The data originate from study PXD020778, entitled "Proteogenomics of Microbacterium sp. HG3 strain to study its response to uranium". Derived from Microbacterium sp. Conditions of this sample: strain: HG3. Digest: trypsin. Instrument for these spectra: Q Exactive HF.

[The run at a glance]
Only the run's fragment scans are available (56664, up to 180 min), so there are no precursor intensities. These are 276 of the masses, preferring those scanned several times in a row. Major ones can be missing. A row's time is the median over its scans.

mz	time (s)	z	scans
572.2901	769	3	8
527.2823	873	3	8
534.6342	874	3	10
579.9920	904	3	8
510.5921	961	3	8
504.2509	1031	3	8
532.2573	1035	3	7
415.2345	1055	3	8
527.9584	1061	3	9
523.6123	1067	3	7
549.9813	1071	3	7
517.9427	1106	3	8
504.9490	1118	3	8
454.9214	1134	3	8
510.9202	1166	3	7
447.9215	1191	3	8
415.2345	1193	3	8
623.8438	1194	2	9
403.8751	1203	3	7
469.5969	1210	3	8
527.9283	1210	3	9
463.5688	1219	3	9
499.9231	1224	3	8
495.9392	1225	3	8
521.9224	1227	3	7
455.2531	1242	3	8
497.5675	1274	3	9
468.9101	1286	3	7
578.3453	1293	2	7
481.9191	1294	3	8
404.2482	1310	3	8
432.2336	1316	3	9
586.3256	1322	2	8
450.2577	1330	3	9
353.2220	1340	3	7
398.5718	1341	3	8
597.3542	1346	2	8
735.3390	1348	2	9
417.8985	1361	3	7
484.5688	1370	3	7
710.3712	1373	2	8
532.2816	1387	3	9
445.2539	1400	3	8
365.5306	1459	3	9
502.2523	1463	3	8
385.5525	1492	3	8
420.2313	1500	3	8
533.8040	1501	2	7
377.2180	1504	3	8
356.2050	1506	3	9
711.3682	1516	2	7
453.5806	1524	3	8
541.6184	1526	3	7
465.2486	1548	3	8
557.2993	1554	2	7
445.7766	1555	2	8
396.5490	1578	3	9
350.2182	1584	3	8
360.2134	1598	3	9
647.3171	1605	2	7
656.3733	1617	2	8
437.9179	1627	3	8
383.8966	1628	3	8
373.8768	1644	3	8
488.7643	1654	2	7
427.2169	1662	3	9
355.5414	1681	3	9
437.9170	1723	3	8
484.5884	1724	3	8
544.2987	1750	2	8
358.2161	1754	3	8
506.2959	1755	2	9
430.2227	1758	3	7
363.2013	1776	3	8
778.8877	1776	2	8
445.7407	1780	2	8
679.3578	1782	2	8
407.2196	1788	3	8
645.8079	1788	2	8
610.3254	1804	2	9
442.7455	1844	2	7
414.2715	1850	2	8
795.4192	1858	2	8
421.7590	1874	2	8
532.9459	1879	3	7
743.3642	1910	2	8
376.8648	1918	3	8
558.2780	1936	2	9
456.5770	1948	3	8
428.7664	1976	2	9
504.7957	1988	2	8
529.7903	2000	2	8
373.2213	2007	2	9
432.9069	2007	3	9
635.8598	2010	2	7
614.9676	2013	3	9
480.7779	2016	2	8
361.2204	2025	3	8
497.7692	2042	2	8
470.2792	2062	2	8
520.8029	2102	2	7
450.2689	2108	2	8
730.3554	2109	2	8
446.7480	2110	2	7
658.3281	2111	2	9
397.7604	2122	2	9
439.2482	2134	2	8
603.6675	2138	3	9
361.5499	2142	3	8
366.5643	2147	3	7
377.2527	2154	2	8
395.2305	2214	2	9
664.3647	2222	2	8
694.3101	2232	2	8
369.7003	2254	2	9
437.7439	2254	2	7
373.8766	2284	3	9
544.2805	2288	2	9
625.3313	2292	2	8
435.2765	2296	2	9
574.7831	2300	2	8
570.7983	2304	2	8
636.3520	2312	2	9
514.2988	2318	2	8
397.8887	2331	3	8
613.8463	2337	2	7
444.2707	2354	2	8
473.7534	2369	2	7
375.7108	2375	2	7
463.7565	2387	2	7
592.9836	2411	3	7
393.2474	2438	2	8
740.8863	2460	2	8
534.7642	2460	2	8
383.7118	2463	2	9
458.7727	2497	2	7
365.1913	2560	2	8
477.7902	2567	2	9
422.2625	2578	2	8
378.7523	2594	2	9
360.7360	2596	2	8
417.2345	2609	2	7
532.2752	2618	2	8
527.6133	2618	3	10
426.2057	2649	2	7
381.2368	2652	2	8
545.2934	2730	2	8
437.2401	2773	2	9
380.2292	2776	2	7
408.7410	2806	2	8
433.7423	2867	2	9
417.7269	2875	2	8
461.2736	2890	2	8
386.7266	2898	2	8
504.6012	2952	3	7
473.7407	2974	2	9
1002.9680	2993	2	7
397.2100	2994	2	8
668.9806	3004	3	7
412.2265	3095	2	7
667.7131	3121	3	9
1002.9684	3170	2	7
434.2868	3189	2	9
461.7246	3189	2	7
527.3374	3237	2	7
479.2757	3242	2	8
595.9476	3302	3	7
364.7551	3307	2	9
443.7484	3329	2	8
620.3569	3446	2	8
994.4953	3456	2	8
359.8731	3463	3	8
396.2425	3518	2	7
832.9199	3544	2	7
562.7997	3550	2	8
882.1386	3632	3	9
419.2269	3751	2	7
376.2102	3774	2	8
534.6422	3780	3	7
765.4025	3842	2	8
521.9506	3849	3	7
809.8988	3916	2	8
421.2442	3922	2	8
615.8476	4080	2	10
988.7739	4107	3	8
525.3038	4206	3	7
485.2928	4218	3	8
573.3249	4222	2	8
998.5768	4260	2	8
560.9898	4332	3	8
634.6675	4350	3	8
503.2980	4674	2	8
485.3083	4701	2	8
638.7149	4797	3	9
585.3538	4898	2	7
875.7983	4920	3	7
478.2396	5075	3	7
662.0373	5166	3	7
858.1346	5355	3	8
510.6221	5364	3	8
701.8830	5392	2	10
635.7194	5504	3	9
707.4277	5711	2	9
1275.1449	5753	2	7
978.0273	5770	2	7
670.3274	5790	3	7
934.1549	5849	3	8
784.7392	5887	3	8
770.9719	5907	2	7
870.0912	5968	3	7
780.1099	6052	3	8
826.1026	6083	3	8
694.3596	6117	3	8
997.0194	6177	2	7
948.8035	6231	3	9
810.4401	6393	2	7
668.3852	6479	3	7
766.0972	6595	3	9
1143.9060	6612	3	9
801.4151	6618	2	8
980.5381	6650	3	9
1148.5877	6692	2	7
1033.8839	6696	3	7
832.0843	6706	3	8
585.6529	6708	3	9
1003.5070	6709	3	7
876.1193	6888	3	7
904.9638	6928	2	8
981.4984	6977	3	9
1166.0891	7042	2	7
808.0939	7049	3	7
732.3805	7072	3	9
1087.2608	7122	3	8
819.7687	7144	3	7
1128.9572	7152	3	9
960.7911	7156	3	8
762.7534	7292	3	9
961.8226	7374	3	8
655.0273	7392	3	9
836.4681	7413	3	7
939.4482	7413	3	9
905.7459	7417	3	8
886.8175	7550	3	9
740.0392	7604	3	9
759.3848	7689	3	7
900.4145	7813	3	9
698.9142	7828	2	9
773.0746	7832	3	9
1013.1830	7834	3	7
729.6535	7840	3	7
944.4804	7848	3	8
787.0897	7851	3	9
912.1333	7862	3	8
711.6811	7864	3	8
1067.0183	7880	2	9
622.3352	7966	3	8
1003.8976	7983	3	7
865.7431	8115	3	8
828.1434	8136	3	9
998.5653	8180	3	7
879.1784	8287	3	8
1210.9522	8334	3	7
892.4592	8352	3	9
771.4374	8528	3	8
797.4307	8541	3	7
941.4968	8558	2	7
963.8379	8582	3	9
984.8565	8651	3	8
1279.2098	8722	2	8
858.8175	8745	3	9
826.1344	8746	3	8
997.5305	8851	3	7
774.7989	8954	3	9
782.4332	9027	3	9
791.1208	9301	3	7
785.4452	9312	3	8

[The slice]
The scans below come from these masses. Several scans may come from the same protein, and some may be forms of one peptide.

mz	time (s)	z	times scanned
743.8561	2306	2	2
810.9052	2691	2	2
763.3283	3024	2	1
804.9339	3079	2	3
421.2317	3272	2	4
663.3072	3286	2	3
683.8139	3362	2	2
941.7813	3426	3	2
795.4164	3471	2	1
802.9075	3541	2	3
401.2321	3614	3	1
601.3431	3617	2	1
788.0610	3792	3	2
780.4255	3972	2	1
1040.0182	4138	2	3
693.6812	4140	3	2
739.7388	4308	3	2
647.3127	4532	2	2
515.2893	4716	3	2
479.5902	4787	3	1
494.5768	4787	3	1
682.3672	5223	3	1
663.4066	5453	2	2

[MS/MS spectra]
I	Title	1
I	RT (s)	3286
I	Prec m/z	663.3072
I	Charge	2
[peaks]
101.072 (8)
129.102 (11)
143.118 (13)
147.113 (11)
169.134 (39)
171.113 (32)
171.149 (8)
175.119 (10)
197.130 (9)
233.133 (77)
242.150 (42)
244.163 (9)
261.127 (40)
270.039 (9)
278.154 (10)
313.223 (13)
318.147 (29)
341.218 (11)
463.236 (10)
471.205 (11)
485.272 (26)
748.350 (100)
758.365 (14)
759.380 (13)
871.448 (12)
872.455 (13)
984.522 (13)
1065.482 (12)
Possible sequences:
- M[+15.9949]LGM[+15.9949]LPGMGQMK - 0.99
Fragment annotation: 101.072: immonium Q; 129.102: y1-H2O; 143.118: internal LG-CO; 147.113: y1; 171.113: internal LG; 197.130: b2-CH4SO; 233.133: a2; 261.127: b2; 278.154: y2; 318.147: b3; 463.236: y4; 471.205: internal PGMGQ; 748.350: y7; 1065.482: y10

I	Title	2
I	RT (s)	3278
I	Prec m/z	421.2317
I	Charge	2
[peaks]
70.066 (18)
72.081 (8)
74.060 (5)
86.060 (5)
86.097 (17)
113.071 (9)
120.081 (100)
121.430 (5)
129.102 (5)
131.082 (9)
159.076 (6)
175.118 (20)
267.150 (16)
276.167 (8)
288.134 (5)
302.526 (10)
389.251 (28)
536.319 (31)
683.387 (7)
Possible sequences:
- GTFFLTR - 0.99
Fragment annotation: 74.060: immonium T; 86.097: immonium L/I; 120.081: immonium F; 131.082: a2; 159.076: b2; 175.118: y1; 276.167: y2; 288.134: b3-H2O; 389.251: y3; 536.319: y4; 683.387: y5

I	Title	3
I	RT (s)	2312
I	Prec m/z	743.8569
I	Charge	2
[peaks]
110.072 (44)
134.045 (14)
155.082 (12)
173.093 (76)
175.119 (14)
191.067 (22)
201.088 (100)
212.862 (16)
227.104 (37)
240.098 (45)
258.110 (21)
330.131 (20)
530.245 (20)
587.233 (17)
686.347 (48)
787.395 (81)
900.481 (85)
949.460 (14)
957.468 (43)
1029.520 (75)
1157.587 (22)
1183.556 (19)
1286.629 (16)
Possible sequences:
- AEEQELTRPEIGD - 0.99
Fragment annotation: 134.045: y1; 173.093: a2; 191.067: y2; 201.088: b2; 227.104: internal PE; 240.098: internal EQ-H2O; 258.110: internal EQ; 330.131: b3; 530.245: y5; 587.233: b5; 686.347: y6; 787.395: y7; 900.481: y8; 957.468: b8; 1029.520: y9; 1157.587: y10; 1183.556: b10; 1286.629: y11

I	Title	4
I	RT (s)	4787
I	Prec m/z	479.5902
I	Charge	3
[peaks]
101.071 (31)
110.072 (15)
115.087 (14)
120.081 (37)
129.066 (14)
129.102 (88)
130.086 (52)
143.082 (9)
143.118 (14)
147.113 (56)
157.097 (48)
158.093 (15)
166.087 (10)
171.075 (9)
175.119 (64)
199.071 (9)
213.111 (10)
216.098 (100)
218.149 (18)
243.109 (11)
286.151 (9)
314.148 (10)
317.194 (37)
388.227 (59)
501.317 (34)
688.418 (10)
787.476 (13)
Possible sequences: unknown

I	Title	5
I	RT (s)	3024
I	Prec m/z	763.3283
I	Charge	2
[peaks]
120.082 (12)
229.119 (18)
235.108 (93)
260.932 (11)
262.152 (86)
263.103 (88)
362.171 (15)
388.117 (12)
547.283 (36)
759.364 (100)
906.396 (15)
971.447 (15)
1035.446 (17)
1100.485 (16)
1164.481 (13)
Possible sequences:
- DFVEEM[+15.9949]PDGLDSR - 0.99
Fragment annotation: 120.082: immonium F; 229.119: internal VE; 235.108: a2; 262.152: y2; 263.103: b2; 362.171: b3; 547.283: y5; 759.364: y7; 906.396: y8; 971.447: y9-CH4SO; 1035.446: y9; 1100.485: y10-CH4SO; 1164.481: y10

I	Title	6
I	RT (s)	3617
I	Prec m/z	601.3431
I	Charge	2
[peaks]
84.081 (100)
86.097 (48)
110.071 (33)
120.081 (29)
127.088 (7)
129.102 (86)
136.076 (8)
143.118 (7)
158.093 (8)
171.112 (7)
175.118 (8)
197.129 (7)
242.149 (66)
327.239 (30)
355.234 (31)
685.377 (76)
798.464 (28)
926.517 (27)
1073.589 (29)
Possible sequences:
- KFQLPVAGWR - 0.99
Fragment annotation: 84.081: immonium K-NH3; 86.097: immonium L/I; 120.081: immonium F; 158.093: y1-NH3; 175.118: y1; 685.377: y6; 798.464: y7; 926.517: y8; 1073.589: y9

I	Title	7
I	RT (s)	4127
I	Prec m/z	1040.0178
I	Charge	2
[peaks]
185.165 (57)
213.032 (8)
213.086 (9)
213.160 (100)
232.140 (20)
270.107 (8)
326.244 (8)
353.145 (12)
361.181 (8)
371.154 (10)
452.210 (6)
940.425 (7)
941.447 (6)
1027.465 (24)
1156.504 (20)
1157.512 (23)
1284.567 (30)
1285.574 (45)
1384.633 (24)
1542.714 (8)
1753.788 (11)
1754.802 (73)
Possible sequences:
- LVLPDGTVQESYTSEVEGR - 0.90
Fragment annotation: 185.165: a2; 213.086: internal PD; 213.160: b2; 232.140: y2; 270.107: internal PDG; 326.244: b3; 361.181: y3; 371.154: internal PDGT; 940.425: y8; 1027.465: y9; 1156.504: y10; 1157.512: y10 iso1; 1284.567: y11; 1285.574: y11 iso1; 1753.788: y16

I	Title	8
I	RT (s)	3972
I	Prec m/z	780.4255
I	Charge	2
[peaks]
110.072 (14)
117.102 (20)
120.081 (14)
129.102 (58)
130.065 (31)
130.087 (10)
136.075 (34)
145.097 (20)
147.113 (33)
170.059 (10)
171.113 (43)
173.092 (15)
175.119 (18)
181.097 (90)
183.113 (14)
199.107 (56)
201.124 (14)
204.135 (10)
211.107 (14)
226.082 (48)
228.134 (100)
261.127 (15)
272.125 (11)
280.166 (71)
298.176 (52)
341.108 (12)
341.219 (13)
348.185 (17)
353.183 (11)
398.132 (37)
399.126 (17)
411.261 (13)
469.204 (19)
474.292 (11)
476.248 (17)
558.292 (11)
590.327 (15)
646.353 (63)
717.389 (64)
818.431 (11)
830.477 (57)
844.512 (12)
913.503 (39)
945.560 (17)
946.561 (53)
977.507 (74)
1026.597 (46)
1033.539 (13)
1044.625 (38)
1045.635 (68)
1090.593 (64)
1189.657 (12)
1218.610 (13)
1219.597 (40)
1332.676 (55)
Possible sequences:
- TAPTVIM[+15.9949]LAGLQGSGK - 0.99
Fragment annotation: 129.102: y1-H2O; 130.087: y1-NH3; 145.097: a2; 147.113: y1; 173.092: b2; 204.135: y2; 280.166: internal PTV-H2O; 298.176: internal PTV; 348.185: y4; 353.183: b4-H2O; 411.261: internal PTVI; 476.248: y5; 558.292: internal PTVIM[+15.9949]; 646.353: y7; 717.389: y8; 830.477: y9; 977.507: y10; 1026.597: y11-CH4SO; 1090.593: y11; 1189.657: y12
Another precursor seems to contribute: ENDGVVTGTVIEVVK/2 at m/z 779.92, with 474.292: y4; 844.512: y8; 945.560: y9; 1044.625: y10

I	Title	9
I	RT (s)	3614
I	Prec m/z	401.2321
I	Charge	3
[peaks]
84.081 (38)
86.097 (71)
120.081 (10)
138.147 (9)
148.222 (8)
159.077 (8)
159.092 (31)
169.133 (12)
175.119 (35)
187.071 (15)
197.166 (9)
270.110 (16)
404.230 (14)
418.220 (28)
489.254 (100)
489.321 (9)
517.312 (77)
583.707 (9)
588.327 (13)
Possible sequences:
- KFQLPVAGWR - 0.99
Fragment annotation: 84.081: immonium K-NH3; 86.097: immonium L/I; 120.081: immonium F; 159.092: immonium W; 175.119: y1; 404.230: b3; 418.220: y3; 489.254: y4; 489.321: a4; 517.312: b4; 588.327: y5

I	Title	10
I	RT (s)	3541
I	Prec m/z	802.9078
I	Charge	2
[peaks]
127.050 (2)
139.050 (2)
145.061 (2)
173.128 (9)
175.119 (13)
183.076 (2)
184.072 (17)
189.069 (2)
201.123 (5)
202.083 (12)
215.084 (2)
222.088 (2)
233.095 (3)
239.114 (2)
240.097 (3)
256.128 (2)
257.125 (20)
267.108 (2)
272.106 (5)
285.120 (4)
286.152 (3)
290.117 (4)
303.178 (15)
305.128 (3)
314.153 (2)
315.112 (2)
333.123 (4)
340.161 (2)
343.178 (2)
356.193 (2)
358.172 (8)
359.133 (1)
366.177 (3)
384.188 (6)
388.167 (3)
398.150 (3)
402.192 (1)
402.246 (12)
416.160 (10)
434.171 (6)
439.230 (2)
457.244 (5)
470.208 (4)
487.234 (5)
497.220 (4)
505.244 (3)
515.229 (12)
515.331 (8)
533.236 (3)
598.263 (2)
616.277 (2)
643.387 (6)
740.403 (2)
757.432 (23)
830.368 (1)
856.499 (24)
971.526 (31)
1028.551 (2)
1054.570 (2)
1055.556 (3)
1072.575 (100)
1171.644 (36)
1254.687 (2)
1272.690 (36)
Possible sequences:
- GSGMTVTDVNQLVQR - 0.99
Fragment annotation: 127.050: b2-H2O; 145.061: b2; 173.128: internal TV-CO; 175.119: y1; 184.072: b3-H2O; 189.069: internal GM; 201.123: internal TV; 202.083: b3; 215.084: internal MT-H2O; 233.095: internal MT; 272.106: internal GMT-H2O; 286.152: y2-NH3; 290.117: internal GMT; 303.178: y2; 305.128: a4; 315.112: b4-H2O; 333.123: b4; 356.193: internal NQL; 402.246: y3; 416.160: b5-H2O; 434.171: b5; 505.244: a6; 515.229: b6-H2O; 515.331: y4; 533.236: b6; 616.277: b7-H2O; 643.387: y5; 740.403: y6-NH3; 757.432: y6; 830.368: b9-H2O; 856.499: y7; 971.526: y8; 1054.570: y9-H2O; 1055.556: y9-NH3; 1072.575: y9; 1171.644: y10; 1254.687: y11-H2O; 1272.690: y11

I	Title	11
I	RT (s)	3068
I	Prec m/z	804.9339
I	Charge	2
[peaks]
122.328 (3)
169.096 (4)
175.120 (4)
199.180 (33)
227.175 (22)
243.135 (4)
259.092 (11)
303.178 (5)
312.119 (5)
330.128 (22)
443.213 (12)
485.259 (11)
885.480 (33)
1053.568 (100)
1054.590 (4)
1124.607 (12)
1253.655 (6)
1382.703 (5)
Possible sequences:
- LIEEAPAPGLSVEQR - 0.99
Fragment annotation: 169.096: internal AP; 175.120: y1; 199.180: a2; 227.175: b2; 243.135: internal IE; 259.092: internal EE; 303.178: y2; 312.119: internal EEA-H2O; 330.128: internal EEA; 443.213: internal IEEA; 485.259: b4; 885.480: y8; 1053.568: y10; 1124.607: y11; 1253.655: y12; 1382.703: y13

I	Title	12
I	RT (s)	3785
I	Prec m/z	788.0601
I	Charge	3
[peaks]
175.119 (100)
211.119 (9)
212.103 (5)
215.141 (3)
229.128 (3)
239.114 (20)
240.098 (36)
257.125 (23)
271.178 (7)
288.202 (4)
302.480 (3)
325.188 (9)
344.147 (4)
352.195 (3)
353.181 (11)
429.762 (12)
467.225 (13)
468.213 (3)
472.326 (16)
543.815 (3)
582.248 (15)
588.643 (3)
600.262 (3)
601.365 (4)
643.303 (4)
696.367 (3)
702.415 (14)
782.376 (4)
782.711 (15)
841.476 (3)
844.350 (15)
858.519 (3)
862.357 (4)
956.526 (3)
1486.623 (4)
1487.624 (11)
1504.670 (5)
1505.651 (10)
Possible sequences:
- QQLDDFDEREIDRTEAIIR - 0.99
Fragment annotation: 175.119: y1; 229.128: a2; 239.114: b2-H2O; 240.098: b2-NH3; 257.125: b2; 271.178: y2-NH3; 288.202: y2; 344.147: internal LDD; 352.195: b3-H2O; 353.181: b3-NH3; 429.762: y7++; 467.225: b4-H2O; 468.213: b4-NH3; 472.326: y4; 543.815: y9++; 582.248: b5-H2O; 600.262: b5; 601.365: y5; 702.415: y6; 782.376: prec-NH3+++; 844.350: b7-H2O; 858.519: y7; 862.357: b7; 956.526: y8-NH3; 1487.624: b12-NH3; 1504.670: b12

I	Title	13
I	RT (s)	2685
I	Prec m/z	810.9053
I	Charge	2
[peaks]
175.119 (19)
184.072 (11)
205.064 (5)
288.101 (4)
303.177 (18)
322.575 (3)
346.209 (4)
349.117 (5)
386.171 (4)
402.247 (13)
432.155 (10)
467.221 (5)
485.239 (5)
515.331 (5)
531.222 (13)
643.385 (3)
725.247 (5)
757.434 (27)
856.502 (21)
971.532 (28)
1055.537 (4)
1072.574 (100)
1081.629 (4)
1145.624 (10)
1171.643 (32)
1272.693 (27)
Against scan 10, this peptide measures about 16.00 Da heavier. Shared peaks include scan 10's y4, y5, y6, y7, y8, y9, y10 and y11. Shifted by that mass: scan 10's b4 to 349.117.
Possible sequences:
- GSGM[+15.9949]TVTDVNQLVQR - 0.99
Fragment annotation: 175.119: y1; 184.072: b3-H2O; 205.064: internal GM[+15.9949]; 303.177: y2; 349.117: b4; 386.171: b5-CH4SO; 402.247: y3; 432.155: b5-H2O; 485.239: b6-CH4SO; 515.331: y4; 531.222: b6-H2O; 643.385: y5; 757.434: y6; 856.502: y7; 971.532: y8; 1072.574: y9; 1171.643: y10; 1272.693: y11

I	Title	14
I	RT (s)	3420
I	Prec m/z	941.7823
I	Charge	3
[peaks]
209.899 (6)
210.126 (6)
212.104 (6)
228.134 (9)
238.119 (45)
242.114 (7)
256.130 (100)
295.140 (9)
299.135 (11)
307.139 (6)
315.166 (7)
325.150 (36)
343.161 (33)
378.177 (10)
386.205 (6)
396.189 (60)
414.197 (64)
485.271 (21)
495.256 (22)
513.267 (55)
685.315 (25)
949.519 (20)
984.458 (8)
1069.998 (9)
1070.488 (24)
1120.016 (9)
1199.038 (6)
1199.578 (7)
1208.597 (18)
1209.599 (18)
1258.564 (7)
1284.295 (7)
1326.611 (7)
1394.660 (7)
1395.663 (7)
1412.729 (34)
Possible sequences: unassigned

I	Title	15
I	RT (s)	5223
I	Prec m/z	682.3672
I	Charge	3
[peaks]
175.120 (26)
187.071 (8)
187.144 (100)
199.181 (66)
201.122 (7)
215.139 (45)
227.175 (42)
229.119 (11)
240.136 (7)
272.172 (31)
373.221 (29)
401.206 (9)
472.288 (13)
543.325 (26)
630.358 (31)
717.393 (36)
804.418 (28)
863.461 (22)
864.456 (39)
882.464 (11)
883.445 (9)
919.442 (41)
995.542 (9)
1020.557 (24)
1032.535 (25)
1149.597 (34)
Possible sequences:
- LIATDLDGTLLDSSSAVTPR - 0.99
Fragment annotation: 175.120: y1; 187.144: internal TL-CO; 199.181: a2; 201.122: internal VT; 215.139: internal TL; 227.175: b2; 229.119: internal DL; 272.172: y2; 373.221: y3; 401.206: internal IATD; 472.288: y4; 543.325: y5; 630.358: y6; 717.393: y7; 804.418: y8; 882.464: b9-H2O; 919.442: y9; 995.542: b10-H2O; 1032.535: y10

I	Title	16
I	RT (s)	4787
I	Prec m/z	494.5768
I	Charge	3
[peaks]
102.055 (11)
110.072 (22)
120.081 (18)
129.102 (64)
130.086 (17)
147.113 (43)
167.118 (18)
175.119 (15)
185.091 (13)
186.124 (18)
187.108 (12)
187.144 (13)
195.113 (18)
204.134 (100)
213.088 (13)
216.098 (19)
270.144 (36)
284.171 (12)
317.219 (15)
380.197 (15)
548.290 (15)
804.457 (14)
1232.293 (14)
Possible sequences:
- TTLGADADGTLTAM[+15.9949]K - 0.60
- another sequence or form - 0.40
Fragment annotation: 129.102: y1-H2O; 130.086: y1-NH3; 147.113: y1; 185.091: b2-H2O

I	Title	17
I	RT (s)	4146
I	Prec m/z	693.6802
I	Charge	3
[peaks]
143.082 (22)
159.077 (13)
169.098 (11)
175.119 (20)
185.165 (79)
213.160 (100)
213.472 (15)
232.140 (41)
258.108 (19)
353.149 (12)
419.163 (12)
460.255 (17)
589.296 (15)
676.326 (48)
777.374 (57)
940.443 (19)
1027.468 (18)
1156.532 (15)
Same neutral mass as scan 7, in a different charge state and at about the same time. Recurring here: scan 7's b2, y2, y8 and y9.
Possible sequences:
- LVLPDGTVQESYTSEVEGR - 0.99
Fragment annotation: 159.077: internal GT; 175.119: y1; 185.165: a2; 213.160: b2; 232.140: y2; 258.108: internal QE; 460.255: y4; 589.296: y5; 676.326: y6; 777.374: y7; 940.443: y8; 1027.468: y9

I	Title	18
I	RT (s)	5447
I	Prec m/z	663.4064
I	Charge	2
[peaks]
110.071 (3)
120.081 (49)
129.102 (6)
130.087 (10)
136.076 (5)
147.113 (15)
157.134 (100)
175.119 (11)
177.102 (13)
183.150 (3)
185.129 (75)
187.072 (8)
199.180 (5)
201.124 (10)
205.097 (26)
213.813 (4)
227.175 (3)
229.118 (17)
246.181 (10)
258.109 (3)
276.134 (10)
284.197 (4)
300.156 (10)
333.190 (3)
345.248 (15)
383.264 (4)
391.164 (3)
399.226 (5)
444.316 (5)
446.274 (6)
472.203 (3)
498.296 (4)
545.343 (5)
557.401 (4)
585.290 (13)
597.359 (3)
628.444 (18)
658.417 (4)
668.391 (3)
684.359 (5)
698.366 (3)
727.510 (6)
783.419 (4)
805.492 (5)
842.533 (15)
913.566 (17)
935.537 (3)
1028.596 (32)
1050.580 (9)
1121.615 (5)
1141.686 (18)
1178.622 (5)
Possible sequences:
- ALLDADVALVVVK - 0.99
Fragment annotation: 129.102: y1-H2O; 130.087: y1-NH3; 147.113: y1; 157.134: a2; 185.129: b2; 187.072: internal DA; 199.180: internal LL-CO; 201.124: internal LD-CO; 227.175: internal LL; 229.118: internal LD; 246.181: y2; 284.197: internal VAL; 300.156: internal LDA; 345.248: y3; 383.264: internal VALV; 399.226: internal DVAL; 444.316: y4; 557.401: y5; 628.444: y6; 698.366: b7; 727.510: y7; 842.533: y8; 913.566: y9; 1028.596: y10; 1141.686: y11
Another precursor seems to contribute: FGADEFLVLSAR/2 at m/z 662.85, with 175.119: y1; 205.097: b2; 276.134: b3; 333.190: y3; 446.274: y4; 545.343: y5; 805.492: y7

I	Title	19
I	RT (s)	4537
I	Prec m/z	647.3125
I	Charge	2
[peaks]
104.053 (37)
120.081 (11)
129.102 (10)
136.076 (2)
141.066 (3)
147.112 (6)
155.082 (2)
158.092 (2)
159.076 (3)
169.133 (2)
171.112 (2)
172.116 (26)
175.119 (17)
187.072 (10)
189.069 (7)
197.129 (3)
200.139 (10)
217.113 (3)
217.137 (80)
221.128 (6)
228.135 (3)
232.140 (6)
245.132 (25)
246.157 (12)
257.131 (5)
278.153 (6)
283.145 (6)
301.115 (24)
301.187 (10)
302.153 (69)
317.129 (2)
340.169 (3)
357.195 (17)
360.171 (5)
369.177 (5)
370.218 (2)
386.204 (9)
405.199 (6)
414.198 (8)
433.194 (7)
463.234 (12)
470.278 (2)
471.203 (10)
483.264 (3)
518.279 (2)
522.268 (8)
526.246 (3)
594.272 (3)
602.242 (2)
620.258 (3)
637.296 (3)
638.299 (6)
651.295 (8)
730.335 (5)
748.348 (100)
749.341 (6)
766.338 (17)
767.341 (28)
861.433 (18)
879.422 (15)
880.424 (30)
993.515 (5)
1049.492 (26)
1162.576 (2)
Against scan 1, this peptide measures about 31.99 Da lighter. Shared peaks include scan 1's y1, y2, y4 and y7.
Possible sequences:
- MLGMLPGMGQMK - 0.99
Fragment annotation: 104.053: immonium M; 129.102: y1-H2O; 147.112: y1; 155.082: internal PG; 171.112: internal LG; 189.069: internal GM; 217.137: a2; 245.132: b2; 278.153: y2; 302.153: b3; 317.129: internal MGQ; 405.199: a4; 433.194: b4; 463.234: y4; 471.203: internal PGMGQ; 594.272: y5; 602.242: internal PGMGQM; 651.295: y6; 748.348: y7; 861.433: y8; 1049.492: y10; 1162.576: y11
Another precursor seems to contribute: ADNLIEDFEAR/2 at m/z 646.81, with 175.119: y1; 187.072: b2; 246.157: y2; 301.115: b3; 414.198: b4; 522.268: y4; 637.296: y5; 766.338: y6; 879.422: y7

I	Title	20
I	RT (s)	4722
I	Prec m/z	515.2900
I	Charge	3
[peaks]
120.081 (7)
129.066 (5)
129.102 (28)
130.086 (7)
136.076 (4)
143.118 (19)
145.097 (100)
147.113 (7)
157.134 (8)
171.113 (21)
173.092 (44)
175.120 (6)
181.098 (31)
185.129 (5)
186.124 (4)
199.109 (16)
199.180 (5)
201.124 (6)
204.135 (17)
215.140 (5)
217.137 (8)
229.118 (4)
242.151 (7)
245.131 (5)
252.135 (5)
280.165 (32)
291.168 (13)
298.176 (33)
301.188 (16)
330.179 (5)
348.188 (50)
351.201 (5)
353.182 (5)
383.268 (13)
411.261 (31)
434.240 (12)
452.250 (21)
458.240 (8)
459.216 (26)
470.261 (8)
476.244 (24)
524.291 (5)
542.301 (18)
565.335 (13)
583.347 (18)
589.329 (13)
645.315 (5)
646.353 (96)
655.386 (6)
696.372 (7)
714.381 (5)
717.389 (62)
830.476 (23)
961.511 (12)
Relative to scan 8, the neutral mass is about 15.99 Da lighter. Shared peaks include that scan's b2, y1, y2, y4, y5, y7, y8 and y9. Shifted by that mass: that scan's y10 to 961.511.
Possible sequences:
- TAPTVIMLAGLQGSGK - 0.99
Fragment annotation: 129.066: internal AG; 129.102: y1-H2O; 130.086: y1-NH3; 143.118: internal GL-CO; 145.097: a2; 147.113: y1; 157.134: internal LA-CO; 171.113: internal GL; 173.092: b2; 181.098: internal PT-H2O; 185.129: internal LA; 186.124: y2-H2O; 199.109: internal PT; 201.124: internal TV; 204.135: y2; 217.137: internal IM-CO; 242.151: a3; 245.131: internal IM; 252.135: b3-H2O; 280.165: internal PTV-H2O; 291.168: y3; 298.176: internal PTV; 330.179: y4-H2O; 348.188: y4; 353.182: b4-H2O; 411.261: internal PTVI; 452.250: b5-H2O; 458.240: y5-H2O; 459.216: y5-NH3; 470.261: b5; 476.244: y5; 542.301: internal PTVIM; 565.335: b6-H2O; 583.347: b6; 589.329: y6; 646.353: y7; 655.386: internal PTVIML; 696.372: b7-H2O; 714.381: b7; 717.389: y8; 830.476: y9; 961.511: y10

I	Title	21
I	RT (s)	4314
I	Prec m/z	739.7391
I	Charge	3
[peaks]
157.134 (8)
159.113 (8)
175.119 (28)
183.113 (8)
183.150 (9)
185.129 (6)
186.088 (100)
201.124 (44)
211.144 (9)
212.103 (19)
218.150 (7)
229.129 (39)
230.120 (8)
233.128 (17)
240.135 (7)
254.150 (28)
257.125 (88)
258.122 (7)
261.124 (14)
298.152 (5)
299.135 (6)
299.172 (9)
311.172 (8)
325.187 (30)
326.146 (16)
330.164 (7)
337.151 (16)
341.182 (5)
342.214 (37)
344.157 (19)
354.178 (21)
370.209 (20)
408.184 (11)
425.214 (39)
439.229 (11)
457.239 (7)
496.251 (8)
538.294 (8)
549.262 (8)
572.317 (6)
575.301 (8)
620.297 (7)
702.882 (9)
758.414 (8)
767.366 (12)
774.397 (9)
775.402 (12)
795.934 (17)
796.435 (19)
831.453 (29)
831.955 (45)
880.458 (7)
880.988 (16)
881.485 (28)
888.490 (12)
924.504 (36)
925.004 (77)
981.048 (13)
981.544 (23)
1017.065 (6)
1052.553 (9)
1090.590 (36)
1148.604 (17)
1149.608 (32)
Possible sequences:
- GGAALSVASVTGRPIIFASTGER - 0.99
Fragment annotation: 175.119: y1; 186.088: b3; 229.129: a4; 257.125: b4; 342.214: a5; 344.157: y3-NH3; 370.209: b5; 439.229: b6-H2O; 457.239: b6; 538.294: b7-H2O; 549.262: y5; 620.297: y6; 702.882: y13++; 767.366: y7; 795.934: y15++; 796.435: y15++ iso1; 831.453: y16++; 831.955: y16++ iso1; 880.458: y8; 880.988: y17++; 881.485: y17++ iso1; 924.504: y18++; 925.004: y18++ iso1; 981.048: y19++; 981.544: y19++ iso1; 1090.590: y10

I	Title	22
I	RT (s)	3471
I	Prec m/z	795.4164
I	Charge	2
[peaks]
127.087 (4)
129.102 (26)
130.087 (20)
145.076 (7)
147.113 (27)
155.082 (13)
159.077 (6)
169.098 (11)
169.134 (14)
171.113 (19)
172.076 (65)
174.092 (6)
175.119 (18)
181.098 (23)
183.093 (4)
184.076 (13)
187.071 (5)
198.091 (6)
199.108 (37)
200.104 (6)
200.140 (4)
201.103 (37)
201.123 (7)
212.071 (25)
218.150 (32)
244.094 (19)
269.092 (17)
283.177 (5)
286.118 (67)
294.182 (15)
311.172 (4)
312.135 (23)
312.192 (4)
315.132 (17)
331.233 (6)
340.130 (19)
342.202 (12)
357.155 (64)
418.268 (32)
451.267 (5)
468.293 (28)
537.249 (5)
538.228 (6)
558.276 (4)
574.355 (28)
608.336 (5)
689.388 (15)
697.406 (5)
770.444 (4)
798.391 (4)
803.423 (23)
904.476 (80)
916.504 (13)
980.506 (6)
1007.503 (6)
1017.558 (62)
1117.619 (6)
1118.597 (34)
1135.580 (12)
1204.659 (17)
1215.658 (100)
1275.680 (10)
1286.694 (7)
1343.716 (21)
Possible sequences: no peptide assigned

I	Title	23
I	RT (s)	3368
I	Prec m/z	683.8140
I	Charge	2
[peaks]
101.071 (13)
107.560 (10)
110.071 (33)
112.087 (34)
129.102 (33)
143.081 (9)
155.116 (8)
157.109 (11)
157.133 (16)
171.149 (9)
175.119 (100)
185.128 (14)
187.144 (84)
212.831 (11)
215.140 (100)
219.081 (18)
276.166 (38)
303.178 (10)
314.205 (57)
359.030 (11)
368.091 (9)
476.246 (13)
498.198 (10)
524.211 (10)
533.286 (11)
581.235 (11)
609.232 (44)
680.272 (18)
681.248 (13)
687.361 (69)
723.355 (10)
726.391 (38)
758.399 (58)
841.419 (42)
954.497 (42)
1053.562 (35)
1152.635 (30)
Possible sequences: unidentified

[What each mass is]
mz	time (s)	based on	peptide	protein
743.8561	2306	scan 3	AEEQELTRPEIGD	-
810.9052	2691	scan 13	GSGM[+15.9949]TVTDVNQLVQR	ffh
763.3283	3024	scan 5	DFVEEM[+15.9949]PDGLDSR	-
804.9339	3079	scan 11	LIEEAPAPGLSVEQR	biotin carboxylase (A0A4Y4B8A4)
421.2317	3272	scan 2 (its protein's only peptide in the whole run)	GTFFLTR	SDR family oxidoreductase (A0AAD3ZXL1) (rests on one peptide)
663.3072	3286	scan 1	M[+15.9949]LGM[+15.9949]LPGMGQMK	ffh
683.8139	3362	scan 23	unknown	-
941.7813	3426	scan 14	unknown	-
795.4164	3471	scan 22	unknown	-
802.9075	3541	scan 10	GSGMTVTDVNQLVQR	ffh
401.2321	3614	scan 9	KFQLPVAGWR	-
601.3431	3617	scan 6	KFQLPVAGWR	-
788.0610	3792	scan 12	QQLDDFDEREIDRTEAIIR	a variant or close relative of ffh
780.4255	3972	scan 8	TAPTVIM[+15.9949]LAGLQGSGK	ffh
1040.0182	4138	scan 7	LVLPDGTVQESYTSEVEGR	-
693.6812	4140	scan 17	LVLPDGTVQESYTSEVEGR	-
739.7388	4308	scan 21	GGAALSVASVTGRPIIFASTGER	ffh
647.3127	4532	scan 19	MLGMLPGMGQMK	ffh
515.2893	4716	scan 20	TAPTVIMLAGLQGSGK	ffh
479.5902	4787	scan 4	unknown	-
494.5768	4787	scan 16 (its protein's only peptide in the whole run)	TTLGADADGTLTAM[+15.9949]K (uncertain)	Oxidoreductase (A0A4Y3QS85), if the peptide is right (rests on one peptide)
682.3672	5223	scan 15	LIATDLDGTLLDSSSAVTPR	-
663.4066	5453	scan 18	ALLDADVALVVVK	ffh

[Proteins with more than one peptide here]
- Scans 1, 8, 10, 12, 13, 18, 19, 20 and 21: 6 peptides of Signal recognition particle protein (ffh, A0AAD3ZZP9, Microbacterium maritypicum) or of its close relatives.